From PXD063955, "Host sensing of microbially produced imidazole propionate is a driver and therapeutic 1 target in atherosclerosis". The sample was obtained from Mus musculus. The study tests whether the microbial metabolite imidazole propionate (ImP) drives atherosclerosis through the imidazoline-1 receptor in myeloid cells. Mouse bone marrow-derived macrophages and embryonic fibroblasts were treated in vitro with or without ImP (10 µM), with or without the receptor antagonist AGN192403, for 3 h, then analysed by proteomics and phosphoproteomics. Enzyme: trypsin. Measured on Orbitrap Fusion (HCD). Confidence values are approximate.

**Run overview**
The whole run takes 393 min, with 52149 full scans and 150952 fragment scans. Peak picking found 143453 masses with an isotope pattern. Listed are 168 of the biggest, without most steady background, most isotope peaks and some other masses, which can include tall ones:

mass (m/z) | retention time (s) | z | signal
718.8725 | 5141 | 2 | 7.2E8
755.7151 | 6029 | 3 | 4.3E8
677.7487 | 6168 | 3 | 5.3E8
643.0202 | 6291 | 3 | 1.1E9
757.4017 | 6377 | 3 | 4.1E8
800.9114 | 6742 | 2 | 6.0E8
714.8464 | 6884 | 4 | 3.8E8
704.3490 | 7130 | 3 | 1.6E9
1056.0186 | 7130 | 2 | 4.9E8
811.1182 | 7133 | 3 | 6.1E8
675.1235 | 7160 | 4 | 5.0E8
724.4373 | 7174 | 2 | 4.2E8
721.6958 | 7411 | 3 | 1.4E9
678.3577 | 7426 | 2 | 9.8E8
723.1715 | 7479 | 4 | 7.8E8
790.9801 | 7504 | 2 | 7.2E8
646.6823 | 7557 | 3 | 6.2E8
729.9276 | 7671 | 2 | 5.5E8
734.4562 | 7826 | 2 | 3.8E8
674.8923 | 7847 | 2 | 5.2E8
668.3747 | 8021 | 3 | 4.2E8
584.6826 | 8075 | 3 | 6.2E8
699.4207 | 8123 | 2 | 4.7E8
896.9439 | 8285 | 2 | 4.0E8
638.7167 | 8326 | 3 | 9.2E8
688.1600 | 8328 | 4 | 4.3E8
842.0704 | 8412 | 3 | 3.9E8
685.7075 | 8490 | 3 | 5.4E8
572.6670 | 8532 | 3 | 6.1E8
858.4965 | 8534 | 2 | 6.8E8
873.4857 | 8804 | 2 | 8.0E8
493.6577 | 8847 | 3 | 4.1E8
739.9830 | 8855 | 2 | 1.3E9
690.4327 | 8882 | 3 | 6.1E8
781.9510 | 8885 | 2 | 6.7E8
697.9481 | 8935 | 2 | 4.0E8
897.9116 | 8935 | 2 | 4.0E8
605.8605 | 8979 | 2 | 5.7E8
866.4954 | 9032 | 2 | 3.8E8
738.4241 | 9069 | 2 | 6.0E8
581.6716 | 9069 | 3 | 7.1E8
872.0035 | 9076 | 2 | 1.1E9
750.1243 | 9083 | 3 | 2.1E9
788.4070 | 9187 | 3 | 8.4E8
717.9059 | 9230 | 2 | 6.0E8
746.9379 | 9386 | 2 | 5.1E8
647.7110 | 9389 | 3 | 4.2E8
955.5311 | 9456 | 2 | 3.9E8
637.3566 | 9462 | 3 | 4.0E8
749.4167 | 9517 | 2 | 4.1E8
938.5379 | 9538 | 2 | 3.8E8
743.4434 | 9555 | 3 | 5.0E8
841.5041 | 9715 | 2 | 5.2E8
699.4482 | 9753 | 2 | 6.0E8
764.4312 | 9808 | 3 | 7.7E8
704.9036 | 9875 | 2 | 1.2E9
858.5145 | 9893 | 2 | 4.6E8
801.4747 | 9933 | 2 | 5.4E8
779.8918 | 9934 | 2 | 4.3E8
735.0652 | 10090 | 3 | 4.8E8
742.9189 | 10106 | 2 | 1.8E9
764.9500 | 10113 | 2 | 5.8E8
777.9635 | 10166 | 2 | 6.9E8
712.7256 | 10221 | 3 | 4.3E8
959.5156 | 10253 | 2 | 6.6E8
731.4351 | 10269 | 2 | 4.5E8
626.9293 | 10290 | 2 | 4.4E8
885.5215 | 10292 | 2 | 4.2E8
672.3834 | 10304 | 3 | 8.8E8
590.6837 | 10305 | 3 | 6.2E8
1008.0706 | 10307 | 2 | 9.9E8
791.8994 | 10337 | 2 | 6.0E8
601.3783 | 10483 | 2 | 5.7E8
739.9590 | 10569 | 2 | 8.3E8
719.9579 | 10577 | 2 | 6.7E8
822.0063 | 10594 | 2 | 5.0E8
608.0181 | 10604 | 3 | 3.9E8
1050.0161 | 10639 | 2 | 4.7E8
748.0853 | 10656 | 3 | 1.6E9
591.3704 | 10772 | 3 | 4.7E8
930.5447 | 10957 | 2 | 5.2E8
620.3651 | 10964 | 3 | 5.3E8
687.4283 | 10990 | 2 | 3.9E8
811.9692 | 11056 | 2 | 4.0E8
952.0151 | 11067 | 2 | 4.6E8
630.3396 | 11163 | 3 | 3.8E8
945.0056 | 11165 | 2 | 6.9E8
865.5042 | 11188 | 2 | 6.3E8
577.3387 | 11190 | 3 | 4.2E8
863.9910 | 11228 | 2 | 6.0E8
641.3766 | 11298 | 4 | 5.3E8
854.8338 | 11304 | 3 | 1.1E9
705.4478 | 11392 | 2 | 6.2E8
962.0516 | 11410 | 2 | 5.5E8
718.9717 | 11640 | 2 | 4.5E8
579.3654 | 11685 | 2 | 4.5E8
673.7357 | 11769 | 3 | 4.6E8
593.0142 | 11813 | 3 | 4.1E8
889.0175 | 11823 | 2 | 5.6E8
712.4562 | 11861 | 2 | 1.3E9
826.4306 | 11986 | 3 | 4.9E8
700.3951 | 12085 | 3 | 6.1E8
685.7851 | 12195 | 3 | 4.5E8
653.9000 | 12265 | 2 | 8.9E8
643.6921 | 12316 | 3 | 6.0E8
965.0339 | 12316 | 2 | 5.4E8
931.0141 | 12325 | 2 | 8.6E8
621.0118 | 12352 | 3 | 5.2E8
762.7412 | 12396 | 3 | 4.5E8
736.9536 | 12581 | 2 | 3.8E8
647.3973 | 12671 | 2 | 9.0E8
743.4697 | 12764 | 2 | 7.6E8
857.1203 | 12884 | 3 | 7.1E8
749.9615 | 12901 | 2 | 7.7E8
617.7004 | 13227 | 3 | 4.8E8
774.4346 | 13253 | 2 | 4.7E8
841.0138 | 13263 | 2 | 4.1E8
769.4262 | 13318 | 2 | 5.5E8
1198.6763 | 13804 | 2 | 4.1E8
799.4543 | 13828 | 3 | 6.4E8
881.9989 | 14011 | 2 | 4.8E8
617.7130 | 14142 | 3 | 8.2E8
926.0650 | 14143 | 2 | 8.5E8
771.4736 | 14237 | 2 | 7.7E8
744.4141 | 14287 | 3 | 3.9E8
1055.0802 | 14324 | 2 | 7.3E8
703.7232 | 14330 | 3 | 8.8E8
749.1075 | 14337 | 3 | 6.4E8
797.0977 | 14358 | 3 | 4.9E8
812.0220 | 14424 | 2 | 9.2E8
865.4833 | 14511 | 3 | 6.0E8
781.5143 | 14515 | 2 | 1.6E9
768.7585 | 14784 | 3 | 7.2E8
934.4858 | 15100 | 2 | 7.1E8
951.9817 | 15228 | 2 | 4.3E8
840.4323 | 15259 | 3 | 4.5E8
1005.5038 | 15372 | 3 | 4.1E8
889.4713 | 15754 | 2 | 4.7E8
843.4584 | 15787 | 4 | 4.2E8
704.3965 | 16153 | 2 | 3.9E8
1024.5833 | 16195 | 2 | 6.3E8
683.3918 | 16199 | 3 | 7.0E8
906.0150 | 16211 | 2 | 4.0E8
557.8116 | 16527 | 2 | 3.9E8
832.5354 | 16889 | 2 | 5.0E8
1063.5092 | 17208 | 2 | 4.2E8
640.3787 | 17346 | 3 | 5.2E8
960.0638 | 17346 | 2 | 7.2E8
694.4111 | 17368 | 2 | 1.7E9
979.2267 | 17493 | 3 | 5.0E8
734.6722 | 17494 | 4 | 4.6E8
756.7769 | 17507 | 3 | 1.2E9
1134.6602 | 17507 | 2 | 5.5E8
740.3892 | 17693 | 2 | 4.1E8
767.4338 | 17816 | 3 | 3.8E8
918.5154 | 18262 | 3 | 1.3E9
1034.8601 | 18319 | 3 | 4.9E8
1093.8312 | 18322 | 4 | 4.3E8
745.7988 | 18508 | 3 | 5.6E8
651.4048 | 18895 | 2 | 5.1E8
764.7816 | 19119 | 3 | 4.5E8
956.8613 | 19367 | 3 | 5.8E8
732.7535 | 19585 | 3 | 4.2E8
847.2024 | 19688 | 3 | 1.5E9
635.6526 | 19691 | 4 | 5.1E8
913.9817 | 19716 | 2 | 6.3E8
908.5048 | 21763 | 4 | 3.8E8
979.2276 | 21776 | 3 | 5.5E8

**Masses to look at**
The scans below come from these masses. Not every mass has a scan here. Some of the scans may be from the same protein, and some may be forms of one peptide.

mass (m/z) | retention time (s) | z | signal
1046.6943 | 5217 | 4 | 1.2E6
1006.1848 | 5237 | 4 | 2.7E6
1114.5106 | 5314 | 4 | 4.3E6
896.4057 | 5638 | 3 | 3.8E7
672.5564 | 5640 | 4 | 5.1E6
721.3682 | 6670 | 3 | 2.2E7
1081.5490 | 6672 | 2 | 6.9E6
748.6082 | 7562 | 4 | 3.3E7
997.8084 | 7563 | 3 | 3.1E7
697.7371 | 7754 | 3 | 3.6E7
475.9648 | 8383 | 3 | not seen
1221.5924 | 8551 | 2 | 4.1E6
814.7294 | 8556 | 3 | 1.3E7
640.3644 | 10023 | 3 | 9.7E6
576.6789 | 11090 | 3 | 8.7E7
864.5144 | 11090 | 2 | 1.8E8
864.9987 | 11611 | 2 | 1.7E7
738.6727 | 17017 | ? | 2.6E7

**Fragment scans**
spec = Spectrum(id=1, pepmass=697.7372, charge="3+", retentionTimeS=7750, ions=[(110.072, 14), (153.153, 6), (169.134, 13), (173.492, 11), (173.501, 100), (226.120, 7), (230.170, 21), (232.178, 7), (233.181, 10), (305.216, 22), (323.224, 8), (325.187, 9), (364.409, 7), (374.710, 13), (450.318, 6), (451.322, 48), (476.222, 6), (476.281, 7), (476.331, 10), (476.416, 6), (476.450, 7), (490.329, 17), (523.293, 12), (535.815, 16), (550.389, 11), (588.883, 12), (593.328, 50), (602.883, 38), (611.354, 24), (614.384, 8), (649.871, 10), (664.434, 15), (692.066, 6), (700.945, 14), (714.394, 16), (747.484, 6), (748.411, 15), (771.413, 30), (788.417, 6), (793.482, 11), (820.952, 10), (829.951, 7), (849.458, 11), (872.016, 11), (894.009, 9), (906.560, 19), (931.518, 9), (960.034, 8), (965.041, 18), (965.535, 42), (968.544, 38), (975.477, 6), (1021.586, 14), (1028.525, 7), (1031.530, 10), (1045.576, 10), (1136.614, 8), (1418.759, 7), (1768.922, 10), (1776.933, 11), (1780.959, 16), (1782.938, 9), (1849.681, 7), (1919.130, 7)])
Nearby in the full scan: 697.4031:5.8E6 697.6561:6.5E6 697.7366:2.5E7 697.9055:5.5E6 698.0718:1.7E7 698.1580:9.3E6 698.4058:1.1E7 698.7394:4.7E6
Proposed peptides:
1. (tmtpro)-SMK(tmtpro)DDLENVK(tmtpro) [0.99]
Protein: Integrin beta-1 (Itgb1, P09055)
Peak identities:
y1: 451.322
y2: 550.389
y3: 664.434
y4: 793.482
y5: 906.560
y6: 1021.586
y7: 1136.614
b2: 523.293
b4^2: 535.815
b5^2: 593.328
b6^2: 649.871
b7^2: 714.394
b8^2: 771.413
b9^2: 820.952
prec-17^3: 692.066
cleaved tag: 305.216

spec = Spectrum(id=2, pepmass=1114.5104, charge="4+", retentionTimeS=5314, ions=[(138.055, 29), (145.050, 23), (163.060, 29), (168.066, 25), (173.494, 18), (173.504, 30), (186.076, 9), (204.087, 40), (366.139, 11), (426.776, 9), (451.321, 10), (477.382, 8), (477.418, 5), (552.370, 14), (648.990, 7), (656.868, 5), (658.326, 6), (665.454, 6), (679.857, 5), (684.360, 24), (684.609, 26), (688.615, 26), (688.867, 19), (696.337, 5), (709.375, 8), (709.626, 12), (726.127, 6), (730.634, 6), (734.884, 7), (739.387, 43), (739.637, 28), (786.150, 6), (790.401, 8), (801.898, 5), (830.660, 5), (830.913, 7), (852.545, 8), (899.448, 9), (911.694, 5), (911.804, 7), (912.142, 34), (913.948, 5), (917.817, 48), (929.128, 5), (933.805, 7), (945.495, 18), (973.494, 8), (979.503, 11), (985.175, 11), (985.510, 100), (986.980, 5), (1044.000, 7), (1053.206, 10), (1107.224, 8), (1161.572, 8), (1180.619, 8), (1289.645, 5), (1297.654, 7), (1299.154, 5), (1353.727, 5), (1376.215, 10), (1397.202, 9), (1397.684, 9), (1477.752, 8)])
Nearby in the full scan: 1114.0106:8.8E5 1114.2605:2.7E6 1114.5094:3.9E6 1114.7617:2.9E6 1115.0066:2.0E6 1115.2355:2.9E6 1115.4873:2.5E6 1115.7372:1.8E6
Proposed peptides:
1. (tmtpro)-K(tmtpro)DTC(cam)AQEC(cam)SHFN(HexNAc2Hex8)LTK(tmtpro) with an M+1 precursor [0.90]
Protein: Integrin beta-1 (Itgb1, P09055)
Peak identities:
y1: 451.321
y2: 552.370
y3: 665.454
b2: 852.545
b2^2: 426.776
b6^2: 656.868
b11^2: 986.980
b11^3: 658.326
b12^2: 1044.000
b12^3: 696.337
HexNAc fragment: 138.055
HexNAc-2H2O: 168.066
HexNAc-H2O: 186.076
HexNAc: 204.087
HexHexNAc: 366.139
Y0^4: 688.615
Y1^4: 739.387
Y5^4: 911.694
Y0^3: 917.817
Y1^3: 985.510
Y2^3: 1053.206
Y3^3: 1107.224
Y0^2: 1376.215
Y1^2: 1477.752
Y0^4 iso1: 688.867
Y1^4 iso1: 739.637

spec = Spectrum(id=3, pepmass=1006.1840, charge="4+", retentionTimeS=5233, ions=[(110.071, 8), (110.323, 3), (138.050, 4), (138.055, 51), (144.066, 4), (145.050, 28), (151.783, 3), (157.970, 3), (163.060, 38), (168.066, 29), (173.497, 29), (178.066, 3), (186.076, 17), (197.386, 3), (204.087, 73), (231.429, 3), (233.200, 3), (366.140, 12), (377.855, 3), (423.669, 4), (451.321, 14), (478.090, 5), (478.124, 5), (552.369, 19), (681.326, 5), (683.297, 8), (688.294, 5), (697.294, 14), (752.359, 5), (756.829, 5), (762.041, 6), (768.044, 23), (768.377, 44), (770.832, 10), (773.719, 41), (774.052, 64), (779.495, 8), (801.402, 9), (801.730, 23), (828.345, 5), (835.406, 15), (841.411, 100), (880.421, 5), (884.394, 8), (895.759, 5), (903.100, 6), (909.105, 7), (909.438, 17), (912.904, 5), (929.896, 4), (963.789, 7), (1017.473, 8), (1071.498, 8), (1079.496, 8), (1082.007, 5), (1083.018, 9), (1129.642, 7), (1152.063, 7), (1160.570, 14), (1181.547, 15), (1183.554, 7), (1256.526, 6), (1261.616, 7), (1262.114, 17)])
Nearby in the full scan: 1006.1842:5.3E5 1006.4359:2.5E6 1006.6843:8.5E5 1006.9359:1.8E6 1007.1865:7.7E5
Proposed peptides:
1. (tmtpro)-DTC(cam)AQEC(cam)SHFN(HexNAc2Hex8)LTK(tmtpro) [0.90]
Protein: Integrin beta-1 (Itgb1, P09055)
Peak identities:
y1: 451.321
y2: 552.369
y4: 779.495
b3: 681.326
b4: 752.359
b5: 880.421
b8: 1256.526
b9^2: 697.294
b10^2: 770.832
b12^2: 884.394
b9-18^2: 688.294
HexNAc fragment: 138.055
HexNAc fragment: 144.066
HexNAc-2H2O: 168.066
HexNAc-H2O: 186.076
HexNAc: 204.087
HexHexNAc: 366.140
Y0^3: 773.719
Y1^3: 841.411
Y2^3: 909.105
Y1^2: 1261.616
immonium H: 110.071
Y0^3 iso1: 774.052
Y2^3 iso1: 909.438
Y1^2 iso1: 1262.114

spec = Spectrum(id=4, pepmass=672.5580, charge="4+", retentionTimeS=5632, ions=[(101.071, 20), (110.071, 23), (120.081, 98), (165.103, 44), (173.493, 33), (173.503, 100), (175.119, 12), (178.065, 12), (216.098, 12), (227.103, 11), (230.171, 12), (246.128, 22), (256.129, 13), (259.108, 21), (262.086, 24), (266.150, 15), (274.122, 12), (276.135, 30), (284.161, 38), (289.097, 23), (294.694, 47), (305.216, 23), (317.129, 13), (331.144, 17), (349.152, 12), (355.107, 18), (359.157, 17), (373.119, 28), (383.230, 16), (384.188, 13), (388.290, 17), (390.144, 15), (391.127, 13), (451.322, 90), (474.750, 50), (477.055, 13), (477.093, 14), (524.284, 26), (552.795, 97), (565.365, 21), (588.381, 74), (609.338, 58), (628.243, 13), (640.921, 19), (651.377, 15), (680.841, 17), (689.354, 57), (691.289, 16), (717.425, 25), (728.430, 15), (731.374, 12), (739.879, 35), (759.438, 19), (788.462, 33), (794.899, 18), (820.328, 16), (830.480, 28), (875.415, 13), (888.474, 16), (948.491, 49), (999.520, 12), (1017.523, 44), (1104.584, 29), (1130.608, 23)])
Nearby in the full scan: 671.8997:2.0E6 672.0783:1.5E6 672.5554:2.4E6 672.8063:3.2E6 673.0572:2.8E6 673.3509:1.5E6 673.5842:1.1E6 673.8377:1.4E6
Proposed peptides:
1. FQGPTC(cam)ETC(cam)QTC(cam)LGVC(cam)AEHK(tmtpro) [0.99]
Protein: Integrin beta-1 (Itgb1, P09055)
Peak identities:
y1: 451.322
y2: 588.381
y2^2: 294.694
y3: 717.425
y4: 788.462
y5: 948.491
y5^2: 474.750
y6^2: 524.284
y7: 1104.584
y7^2: 552.795
y8^2: 609.338
y9^2: 689.354
y10^2: 739.879
b2: 276.135
b6: 691.289
b7: 820.328
y9-17^2: 680.841
y11-18^2: 794.899
y12-17^2: 875.415
b2-17: 259.108
internal C(cam)L-28: 246.128
internal GPT: 256.129
internal TC(cam): 262.086
internal C(cam)L: 274.122
internal C(cam)Q: 289.097
internal GVC(cam): 317.129
internal C(cam)LG: 331.144
internal TC(cam)E-18: 373.119
internal QGPT: 384.188
internal TC(cam)Q: 390.144
internal TC(cam)E: 391.127
immonium Q: 101.071
immonium H: 110.071
immonium F: 120.081
cleaved tag: 305.216

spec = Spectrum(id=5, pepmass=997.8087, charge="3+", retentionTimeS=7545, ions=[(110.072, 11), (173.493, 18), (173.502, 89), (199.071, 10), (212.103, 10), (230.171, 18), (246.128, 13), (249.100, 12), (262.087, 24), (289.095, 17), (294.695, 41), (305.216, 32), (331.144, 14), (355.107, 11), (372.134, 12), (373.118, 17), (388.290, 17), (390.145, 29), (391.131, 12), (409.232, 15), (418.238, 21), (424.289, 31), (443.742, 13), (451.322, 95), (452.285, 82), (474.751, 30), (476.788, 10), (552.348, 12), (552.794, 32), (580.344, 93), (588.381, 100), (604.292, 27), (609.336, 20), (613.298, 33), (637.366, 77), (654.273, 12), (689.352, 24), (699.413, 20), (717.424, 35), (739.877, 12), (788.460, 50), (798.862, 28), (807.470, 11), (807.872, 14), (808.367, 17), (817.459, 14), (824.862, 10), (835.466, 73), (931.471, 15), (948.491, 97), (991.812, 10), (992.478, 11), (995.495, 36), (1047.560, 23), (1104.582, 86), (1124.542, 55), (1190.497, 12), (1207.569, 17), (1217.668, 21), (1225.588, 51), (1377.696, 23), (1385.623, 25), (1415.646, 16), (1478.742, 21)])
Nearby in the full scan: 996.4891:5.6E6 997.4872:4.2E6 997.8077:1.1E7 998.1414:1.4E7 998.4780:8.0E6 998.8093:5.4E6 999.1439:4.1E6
Compared with scan 4, this peptide measures about 304.20 Da heavier. The peaks in common include scan 4's y4, y5, y5^2, y7, y7^2, y8^2, y9^2 and y10^2. Moved by the same mass: scan 4's b2 to 580.344, b6 to 995.495, b7 to 1124.542.
Proposed peptides:
1. (tmtpro)-FQGPTC(cam)ETC(cam)QTC(cam)LGVC(cam)AEHK(tmtpro) [0.99]
Protein: Integrin beta-1 (Itgb1, P09055)
Peak identities:
y1: 451.322
y2: 588.381
y2^2: 294.695
y3: 717.424
y4: 788.460
y5: 948.491
y5^2: 474.751
y6: 1047.560
y7: 1104.582
y7^2: 552.794
y8: 1217.668
y8^2: 609.336
y9: 1377.696
y9^2: 689.352
y10: 1478.742
y10^2: 739.877
b1: 452.285
b2: 580.344
b3: 637.366
b5: 835.466
b6: 995.495
b7: 1124.542
b8: 1225.588
b9: 1385.623
y3-18: 699.413
y5-17: 931.471
b5-18: 817.459
b8-18: 1207.569
a1: 424.289
a2: 552.348
a5: 807.470
prec-18^3: 991.812
internal TC(cam): 262.087
internal C(cam)Q: 289.095
internal C(cam)LG: 331.144
internal TC(cam)Q-18: 372.134
internal TC(cam)E-18: 373.118
internal TC(cam)Q: 390.145
internal TC(cam)E: 391.131
immonium H: 110.072
cleaved tag: 305.216

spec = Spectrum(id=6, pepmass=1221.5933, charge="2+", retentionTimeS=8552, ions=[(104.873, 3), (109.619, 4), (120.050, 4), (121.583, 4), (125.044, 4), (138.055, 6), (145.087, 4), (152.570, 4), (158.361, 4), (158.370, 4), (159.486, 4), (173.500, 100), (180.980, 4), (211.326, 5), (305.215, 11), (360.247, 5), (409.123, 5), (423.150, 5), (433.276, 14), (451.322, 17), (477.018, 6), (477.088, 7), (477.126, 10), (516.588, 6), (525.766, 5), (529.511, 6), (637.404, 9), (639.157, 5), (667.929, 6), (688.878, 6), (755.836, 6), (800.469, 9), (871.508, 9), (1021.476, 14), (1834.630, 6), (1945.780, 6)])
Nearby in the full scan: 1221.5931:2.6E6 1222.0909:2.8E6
Proposed peptides:
1. (tmtpro)-QTGGEEDGASGYDAYWK(tmtpro) [0.90]
Protein: Zinc finger protein 330 (Znf330, Q922H9)
Peak identities:
y1: 451.322
y2: 637.404
y3: 800.469
y4: 871.508
b1: 433.276
b7: 1021.476
cleaved tag: 305.215

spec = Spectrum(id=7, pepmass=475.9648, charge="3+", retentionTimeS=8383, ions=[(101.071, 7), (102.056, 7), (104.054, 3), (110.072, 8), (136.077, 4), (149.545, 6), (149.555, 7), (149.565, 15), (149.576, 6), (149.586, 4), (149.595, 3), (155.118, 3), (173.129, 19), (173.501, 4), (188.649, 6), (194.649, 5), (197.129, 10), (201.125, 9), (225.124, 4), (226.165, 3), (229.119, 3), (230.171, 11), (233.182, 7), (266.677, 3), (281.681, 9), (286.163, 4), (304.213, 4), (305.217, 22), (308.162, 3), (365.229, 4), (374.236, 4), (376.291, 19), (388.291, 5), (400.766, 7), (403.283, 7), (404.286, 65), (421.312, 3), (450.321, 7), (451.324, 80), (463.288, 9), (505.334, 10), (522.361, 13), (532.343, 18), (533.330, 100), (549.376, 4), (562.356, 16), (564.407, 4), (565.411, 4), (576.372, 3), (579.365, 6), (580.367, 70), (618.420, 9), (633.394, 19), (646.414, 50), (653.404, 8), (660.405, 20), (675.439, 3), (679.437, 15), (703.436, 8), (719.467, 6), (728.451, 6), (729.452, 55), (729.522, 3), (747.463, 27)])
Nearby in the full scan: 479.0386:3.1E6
Proposed peptides:
1. (tmtpro)-VEITVEK(tmtpro) [0.80]
2. (tmtpro)-VELTVEK(tmtpro) [0.15]
These differ only by I and L, which have the same mass.
Protein: Paralemmin-1 (Palm, Q9Z0P4) (or a close relative)
Peak identities for the leading candidate:
y1: 451.324
y1^2: 226.165
y2: 580.367
y3: 679.437
b1: 404.286
b2: 533.330
b3: 646.414
b4: 747.463
y2-18: 562.356
y2-18^2: 281.681
b4-18: 729.452
a1: 376.291
a2: 505.334
a3: 618.420
a4: 719.467
internal TV-28: 173.129
internal TV: 201.125
internal VE: 229.119
immonium E: 102.056
cleaved tag: 305.217

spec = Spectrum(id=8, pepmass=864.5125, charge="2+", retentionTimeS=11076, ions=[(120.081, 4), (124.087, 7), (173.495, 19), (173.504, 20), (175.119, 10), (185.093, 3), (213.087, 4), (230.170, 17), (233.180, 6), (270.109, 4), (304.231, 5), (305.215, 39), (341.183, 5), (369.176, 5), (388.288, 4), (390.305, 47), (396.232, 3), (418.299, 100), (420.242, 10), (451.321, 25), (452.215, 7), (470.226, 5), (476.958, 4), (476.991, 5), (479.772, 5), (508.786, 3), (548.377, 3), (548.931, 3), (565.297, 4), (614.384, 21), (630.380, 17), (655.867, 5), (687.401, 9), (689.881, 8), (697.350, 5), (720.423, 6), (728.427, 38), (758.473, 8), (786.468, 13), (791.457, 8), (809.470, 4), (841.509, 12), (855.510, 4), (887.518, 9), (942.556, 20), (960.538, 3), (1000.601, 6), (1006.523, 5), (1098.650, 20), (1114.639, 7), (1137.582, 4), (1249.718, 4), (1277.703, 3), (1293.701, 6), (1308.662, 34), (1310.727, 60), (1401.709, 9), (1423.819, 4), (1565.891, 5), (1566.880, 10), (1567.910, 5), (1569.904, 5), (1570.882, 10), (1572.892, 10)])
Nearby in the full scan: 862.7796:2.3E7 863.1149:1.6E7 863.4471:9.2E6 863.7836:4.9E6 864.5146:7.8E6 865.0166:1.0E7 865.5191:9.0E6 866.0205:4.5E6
Proposed peptides:
1. (tmtpro)-LPDGVTINYK(tmtpro) [0.99]
Protein: Integrin beta-1 (Itgb1, P09055)
Peak identities:
y1: 451.321
y2: 614.384
y3: 728.427
y4: 841.509
y5: 942.556
y7: 1098.650
y9: 1310.727
y9^2: 655.867
b1: 418.299
b3: 630.380
b4: 687.401
b5: 786.468
b6: 887.518
b7: 1000.601
b8: 1114.639
b9: 1277.703
y9-17: 1293.701
a1: 390.305
a5: 758.473
a9: 1249.718
prec-18^2: 855.510
internal PD-28: 185.093
internal PD: 213.087
internal PDG: 270.109
internal PDGV: 369.176
internal PDGVT: 470.226
cleaved tag: 305.215

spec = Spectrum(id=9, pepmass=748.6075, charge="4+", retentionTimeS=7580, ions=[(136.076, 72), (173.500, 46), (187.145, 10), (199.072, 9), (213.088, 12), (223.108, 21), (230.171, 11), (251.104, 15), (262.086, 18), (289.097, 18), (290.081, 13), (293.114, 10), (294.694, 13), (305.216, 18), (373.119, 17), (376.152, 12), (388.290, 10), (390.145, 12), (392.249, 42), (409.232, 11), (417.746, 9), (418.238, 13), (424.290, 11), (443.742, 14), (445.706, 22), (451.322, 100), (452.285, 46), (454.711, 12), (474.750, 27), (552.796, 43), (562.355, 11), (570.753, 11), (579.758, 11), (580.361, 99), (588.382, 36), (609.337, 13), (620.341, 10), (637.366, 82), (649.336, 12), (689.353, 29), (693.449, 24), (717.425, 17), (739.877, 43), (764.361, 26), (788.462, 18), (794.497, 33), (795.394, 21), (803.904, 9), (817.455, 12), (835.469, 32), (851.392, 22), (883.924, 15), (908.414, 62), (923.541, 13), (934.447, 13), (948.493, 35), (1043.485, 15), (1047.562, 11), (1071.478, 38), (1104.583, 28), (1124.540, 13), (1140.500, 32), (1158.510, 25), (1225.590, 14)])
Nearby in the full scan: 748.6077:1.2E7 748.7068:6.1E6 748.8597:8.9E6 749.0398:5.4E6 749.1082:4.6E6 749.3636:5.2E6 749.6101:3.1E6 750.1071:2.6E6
Same neutral mass as scan 5, at another charge. The peaks in common include that scan's y5, y5^2, y6, y7, y7^2, y8^2, y9^2 and y10^2.
Proposed peptides:
1. (tmtpro)-FQGPTC(cam)ETC(cam)QTC(cam)LGVC(cam)AEHK(tmtpro) [0.99]
Protein: Integrin beta-1 (Itgb1, P09055)
Peak identities:
y1: 451.322
y2: 588.382
y2^2: 294.694
y3: 717.425
y4: 788.462
y5: 948.493
y5^2: 474.750
y6: 1047.562
y7: 1104.583
y7^2: 552.796
y8^2: 609.337
y9^2: 689.353
y10^2: 739.877
y11^2: 803.904
y12^2: 883.924
y13^2: 934.447
b1: 452.285
b3: 637.366
b5: 835.469
b7: 1124.540
b8: 1225.590
y11-17^2: 795.394
b3-17: 620.341
b5-18: 817.455
a1: 424.290
internal TC(cam): 262.086
internal C(cam)Q: 289.097
internal C(cam)E: 290.081
internal TC(cam)Q: 390.145
cleaved tag: 305.216
Likely co-fragmented peptide: (tmtpro)-SPC(cam)DSGYSYETIEK(tmtpro), 3+, precursor 748.71. Ions: y2 580.361, b3 649.336, y3 693.449, b4 764.361, y4 794.497, b5 851.392, b6 908.414, y5 923.541, b7 1071.478, b8 1158.510

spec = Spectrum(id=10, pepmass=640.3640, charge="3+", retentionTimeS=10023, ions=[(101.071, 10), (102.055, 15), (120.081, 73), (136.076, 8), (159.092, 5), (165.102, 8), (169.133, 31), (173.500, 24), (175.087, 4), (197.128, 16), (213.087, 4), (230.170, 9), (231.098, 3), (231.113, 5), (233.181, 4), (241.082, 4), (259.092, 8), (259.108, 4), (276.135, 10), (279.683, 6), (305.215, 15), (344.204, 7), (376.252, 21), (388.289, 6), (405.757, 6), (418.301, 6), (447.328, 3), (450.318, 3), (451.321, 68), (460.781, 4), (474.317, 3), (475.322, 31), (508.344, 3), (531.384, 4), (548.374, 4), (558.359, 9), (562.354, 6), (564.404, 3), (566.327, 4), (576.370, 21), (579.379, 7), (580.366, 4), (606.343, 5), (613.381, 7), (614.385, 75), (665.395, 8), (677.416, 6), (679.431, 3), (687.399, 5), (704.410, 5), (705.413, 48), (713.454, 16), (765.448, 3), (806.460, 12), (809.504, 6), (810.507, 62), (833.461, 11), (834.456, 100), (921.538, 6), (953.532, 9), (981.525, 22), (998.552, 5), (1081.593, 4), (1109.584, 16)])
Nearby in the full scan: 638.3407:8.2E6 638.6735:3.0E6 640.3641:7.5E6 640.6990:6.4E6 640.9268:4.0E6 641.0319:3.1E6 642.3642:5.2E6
Proposed peptides:
1. (tmtpro)-AVTEEFQPVYK(tmtpro) [0.99]
Protein: Integrin beta-1 (Itgb1, P09055)
Peak identities:
y1: 451.321
y2: 614.385
y3: 713.454
y4: 810.507
y4^2: 405.757
b1: 376.252
b2: 475.322
b3: 576.370
b4: 705.413
b5: 834.456
b6: 981.525
b7: 1109.584
y5-17: 921.538
b3-18: 558.359
b4-18: 687.399
a2: 447.328
a3: 548.374
a4: 677.416
a5: 806.460
a6: 953.532
a7: 1081.593
internal PV-28: 169.133
internal PV: 197.128
internal TE-18: 213.087
internal TE: 231.098
internal EE-18: 241.082
internal EE: 259.092
internal FQ: 276.135
immonium Q: 101.071
immonium E: 102.055
immonium F: 120.081
immonium Y: 136.076
cleaved tag: 305.215

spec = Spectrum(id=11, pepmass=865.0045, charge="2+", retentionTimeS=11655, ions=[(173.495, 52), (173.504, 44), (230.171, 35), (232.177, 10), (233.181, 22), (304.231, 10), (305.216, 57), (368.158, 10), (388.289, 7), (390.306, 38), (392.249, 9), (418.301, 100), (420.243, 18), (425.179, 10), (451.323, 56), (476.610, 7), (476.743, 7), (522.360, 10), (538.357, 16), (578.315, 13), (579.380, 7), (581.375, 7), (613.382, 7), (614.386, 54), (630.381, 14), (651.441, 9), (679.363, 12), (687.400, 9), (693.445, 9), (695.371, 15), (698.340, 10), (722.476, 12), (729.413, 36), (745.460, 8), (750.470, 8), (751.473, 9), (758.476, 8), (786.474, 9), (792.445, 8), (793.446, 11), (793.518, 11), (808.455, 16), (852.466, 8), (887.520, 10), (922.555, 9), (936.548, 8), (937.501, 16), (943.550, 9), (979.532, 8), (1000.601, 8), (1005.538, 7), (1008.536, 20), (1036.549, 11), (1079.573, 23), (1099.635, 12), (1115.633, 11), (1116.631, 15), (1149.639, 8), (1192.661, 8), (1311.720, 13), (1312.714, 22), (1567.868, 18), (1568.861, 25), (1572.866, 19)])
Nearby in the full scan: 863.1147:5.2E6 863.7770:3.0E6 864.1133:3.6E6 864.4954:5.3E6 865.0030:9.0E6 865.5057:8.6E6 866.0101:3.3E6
Compared with scan 8, this peptide measures about 0.98 Da heavier. Recurring here: that scan's b1, b3, b4, b5, b6, b7, y1 and y2. Moved by the same mass: scan 8's b8 to 1115.633, y3 to 729.413, y5 to 943.550, y7 to 1099.635, y9 to 1311.720.
Proposed peptides:
1. (tmtpro)-LPDGVTIN(deam)YK(tmtpro) [0.99]
Protein: Integrin beta-1 (Itgb1, P09055)
Peak identities:
y1: 451.323
y2: 614.386
y3: 729.413
y5: 943.550
y7: 1099.635
y9: 1311.720
b1: 418.301
b3: 630.381
b4: 687.400
b5: 786.474
b6: 887.520
b7: 1000.601
b8: 1115.633
a1: 390.306
a5: 758.476
cleaved tag: 305.216
b8 iso1: 1116.631

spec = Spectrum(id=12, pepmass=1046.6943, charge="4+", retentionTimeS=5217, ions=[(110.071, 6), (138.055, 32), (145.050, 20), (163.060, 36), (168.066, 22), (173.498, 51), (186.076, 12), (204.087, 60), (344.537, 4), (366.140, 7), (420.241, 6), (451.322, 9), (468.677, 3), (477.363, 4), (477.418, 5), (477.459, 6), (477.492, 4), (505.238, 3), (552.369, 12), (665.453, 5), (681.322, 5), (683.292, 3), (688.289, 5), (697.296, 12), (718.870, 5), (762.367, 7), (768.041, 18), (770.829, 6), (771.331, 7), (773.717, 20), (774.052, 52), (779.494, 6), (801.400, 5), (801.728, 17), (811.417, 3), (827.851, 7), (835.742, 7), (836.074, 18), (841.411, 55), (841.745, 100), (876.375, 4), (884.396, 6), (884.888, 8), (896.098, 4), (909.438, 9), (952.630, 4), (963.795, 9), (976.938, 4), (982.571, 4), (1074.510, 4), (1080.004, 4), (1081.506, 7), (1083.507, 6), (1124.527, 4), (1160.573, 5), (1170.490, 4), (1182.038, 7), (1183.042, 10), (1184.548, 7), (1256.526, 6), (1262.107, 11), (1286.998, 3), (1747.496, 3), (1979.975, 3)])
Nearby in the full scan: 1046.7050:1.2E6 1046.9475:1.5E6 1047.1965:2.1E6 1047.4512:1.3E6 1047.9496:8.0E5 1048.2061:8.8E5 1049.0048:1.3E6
Proposed peptides:
1. (tmtpro)-DTC(cam)AQEC(cam)SHFN(HexNAc2Hex9)LTK(tmtpro) [0.90]
Protein: Integrin beta-1 (Itgb1, P09055)
Peak identities:
y1: 451.322
y2: 552.369
y3: 665.453
y4: 779.494
b1: 420.241
b3: 681.322
b8: 1256.526
b9^2: 697.296
b10^2: 770.829
b11^2: 827.851
b12^2: 884.396
b9-18^2: 688.289
HexNAc fragment: 138.055
HexNAc-2H2O: 168.066
HexNAc-H2O: 186.076
HexNAc: 204.087
HexHexNAc: 366.140
Y0^3: 773.717
Y1^3: 841.411
immonium H: 110.071
b10^2 iso1: 771.331
Y0^3 iso1: 774.052
Y1^3 iso1: 841.745

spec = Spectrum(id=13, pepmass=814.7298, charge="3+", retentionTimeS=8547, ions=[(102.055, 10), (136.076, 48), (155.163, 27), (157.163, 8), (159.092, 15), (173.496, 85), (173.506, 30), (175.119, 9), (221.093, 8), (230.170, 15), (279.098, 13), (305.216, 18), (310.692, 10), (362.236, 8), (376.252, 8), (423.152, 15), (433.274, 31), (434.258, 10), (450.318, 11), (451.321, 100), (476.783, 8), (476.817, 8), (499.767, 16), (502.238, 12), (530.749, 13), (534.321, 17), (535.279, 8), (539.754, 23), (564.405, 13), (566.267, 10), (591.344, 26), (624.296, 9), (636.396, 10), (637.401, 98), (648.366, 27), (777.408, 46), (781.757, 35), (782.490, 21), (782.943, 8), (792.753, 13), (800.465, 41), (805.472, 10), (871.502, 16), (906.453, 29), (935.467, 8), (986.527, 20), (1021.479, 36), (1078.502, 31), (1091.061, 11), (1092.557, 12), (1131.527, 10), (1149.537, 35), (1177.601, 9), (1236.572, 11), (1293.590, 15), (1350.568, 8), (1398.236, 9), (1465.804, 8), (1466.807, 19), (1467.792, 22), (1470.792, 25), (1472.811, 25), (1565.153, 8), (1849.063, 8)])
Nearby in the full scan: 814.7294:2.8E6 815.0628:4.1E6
Same neutral mass as scan 6, at another charge and at about the same time. Recurring here: scan 6's b1, b7, y1, y2, y3 and y4.
Proposed peptides:
1. (tmtpro)-QTGGEEDGASGYDAYWK(tmtpro) [0.99]
Protein: Zinc finger protein 330 (Znf330, Q922H9)
Peak identities:
y1: 451.321
y2: 637.401
y3: 800.465
y4: 871.502
y5: 986.527
b1: 433.274
b2: 534.321
b3: 591.344
b4: 648.366
b5: 777.408
b6: 906.453
b7: 1021.479
b8: 1078.502
b9: 1149.537
b10: 1236.572
b11: 1293.590
y2-17^2: 310.692
b9-18: 1131.527
internal GY: 221.093
internal YD: 279.098
internal SGYD: 423.152
immonium E: 102.055
immonium Y: 136.076
immonium W: 159.092
cleaved tag: 305.216

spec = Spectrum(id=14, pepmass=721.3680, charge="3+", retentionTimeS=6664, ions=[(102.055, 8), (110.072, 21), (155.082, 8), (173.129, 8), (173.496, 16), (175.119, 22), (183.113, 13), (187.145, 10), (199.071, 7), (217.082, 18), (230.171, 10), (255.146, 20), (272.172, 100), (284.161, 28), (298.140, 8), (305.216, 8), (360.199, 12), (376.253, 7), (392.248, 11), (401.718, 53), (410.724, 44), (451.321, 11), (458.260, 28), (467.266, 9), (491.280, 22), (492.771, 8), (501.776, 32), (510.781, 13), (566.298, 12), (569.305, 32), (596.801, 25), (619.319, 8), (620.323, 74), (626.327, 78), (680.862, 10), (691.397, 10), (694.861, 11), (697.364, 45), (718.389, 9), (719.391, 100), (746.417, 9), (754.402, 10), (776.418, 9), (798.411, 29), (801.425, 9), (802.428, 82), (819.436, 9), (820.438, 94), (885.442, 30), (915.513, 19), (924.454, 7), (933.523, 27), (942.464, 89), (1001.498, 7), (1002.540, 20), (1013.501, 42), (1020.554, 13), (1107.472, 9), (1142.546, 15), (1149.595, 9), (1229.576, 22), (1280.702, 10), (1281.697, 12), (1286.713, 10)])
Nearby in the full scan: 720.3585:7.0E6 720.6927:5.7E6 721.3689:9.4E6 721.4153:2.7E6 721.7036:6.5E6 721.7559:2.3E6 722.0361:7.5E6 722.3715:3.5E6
Proposed peptides:
1. (tmtpro)-ADEVTLSEAGSTAGPAEPR [0.99]
Protein: Paralemmin-1 (Palm, Q9Z0P4)
Peak identities:
y1: 175.119
y2: 272.172
y5: 569.305
y6: 626.327
y7: 697.364
y8: 798.411
y9: 885.442
y10: 942.464
y11: 1013.501
y12: 1142.546
y13: 1229.576
b1: 376.253
b2: 491.280
b3: 620.323
b4: 719.391
b5: 820.438
b6: 933.523
b7: 1020.554
b8: 1149.595
y2-17: 255.146
y10-18: 924.454
b5-18: 802.428
b6-18: 915.513
b7-18: 1002.540
a4: 691.397
internal GP: 155.082
internal SE-18: 199.071
internal SE: 217.082
internal PAE: 298.140
immonium E: 102.055
cleaved tag: 305.216

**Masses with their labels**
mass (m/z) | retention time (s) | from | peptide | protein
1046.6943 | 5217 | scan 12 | (tmtpro)-DTC(cam)AQEC(cam)SHFN(HexNAc2Hex9)LTK(tmtpro) | Itgb1
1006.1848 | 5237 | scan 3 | (tmtpro)-DTC(cam)AQEC(cam)SHFN(HexNAc2Hex8)LTK(tmtpro) | Itgb1
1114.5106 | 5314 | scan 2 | (tmtpro)-K(tmtpro)DTC(cam)AQEC(cam)SHFN(HexNAc2Hex8)LTK(tmtpro) with an M+1 precursor | Itgb1
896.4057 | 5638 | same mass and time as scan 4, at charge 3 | FQGPTC(cam)ETC(cam)QTC(cam)LGVC(cam)AEHK(tmtpro) | Itgb1
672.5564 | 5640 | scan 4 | FQGPTC(cam)ETC(cam)QTC(cam)LGVC(cam)AEHK(tmtpro) | Itgb1
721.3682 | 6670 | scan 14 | (tmtpro)-ADEVTLSEAGSTAGPAEPR | Palm
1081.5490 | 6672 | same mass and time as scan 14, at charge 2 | (tmtpro)-ADEVTLSEAGSTAGPAEPR | Palm
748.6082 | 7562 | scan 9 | (tmtpro)-FQGPTC(cam)ETC(cam)QTC(cam)LGVC(cam)AEHK(tmtpro) | Itgb1
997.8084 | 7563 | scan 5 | (tmtpro)-FQGPTC(cam)ETC(cam)QTC(cam)LGVC(cam)AEHK(tmtpro) | Itgb1
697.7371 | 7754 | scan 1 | (tmtpro)-SMK(tmtpro)DDLENVK(tmtpro) | Itgb1
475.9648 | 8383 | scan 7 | (tmtpro)-VEITVEK(tmtpro) (I or L uncertain) | Palm (or a close relative)
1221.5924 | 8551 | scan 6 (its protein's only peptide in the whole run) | (tmtpro)-QTGGEEDGASGYDAYWK(tmtpro) | Znf330 (rests on one peptide)
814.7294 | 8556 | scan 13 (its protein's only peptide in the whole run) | (tmtpro)-QTGGEEDGASGYDAYWK(tmtpro) | Znf330 (rests on one peptide)
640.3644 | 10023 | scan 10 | (tmtpro)-AVTEEFQPVYK(tmtpro) | Itgb1
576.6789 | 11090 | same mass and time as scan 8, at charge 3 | (tmtpro)-LPDGVTINYK(tmtpro) | Itgb1
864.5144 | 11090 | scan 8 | (tmtpro)-LPDGVTINYK(tmtpro) | Itgb1
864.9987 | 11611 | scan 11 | (tmtpro)-LPDGVTIN(deam)YK(tmtpro) | Itgb1
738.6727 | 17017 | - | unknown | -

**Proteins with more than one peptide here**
- Scans 1, 2, 3, 4, 5, 8, 9, 10, 11 and 12: 6 peptides of Integrin beta-1 (Itgb1, P09055). These scans cover residues 154-163, 336-346, 389-398, 625-644 and 658-672 of its 798 residues.
- Scans 7 and 14: 2 peptides of Paralemmin-1 (Palm, Q9Z0P4). These scans cover residues 171-177 and 238-256 of its 383 residues. 1 of the peptides could also come from a close relative.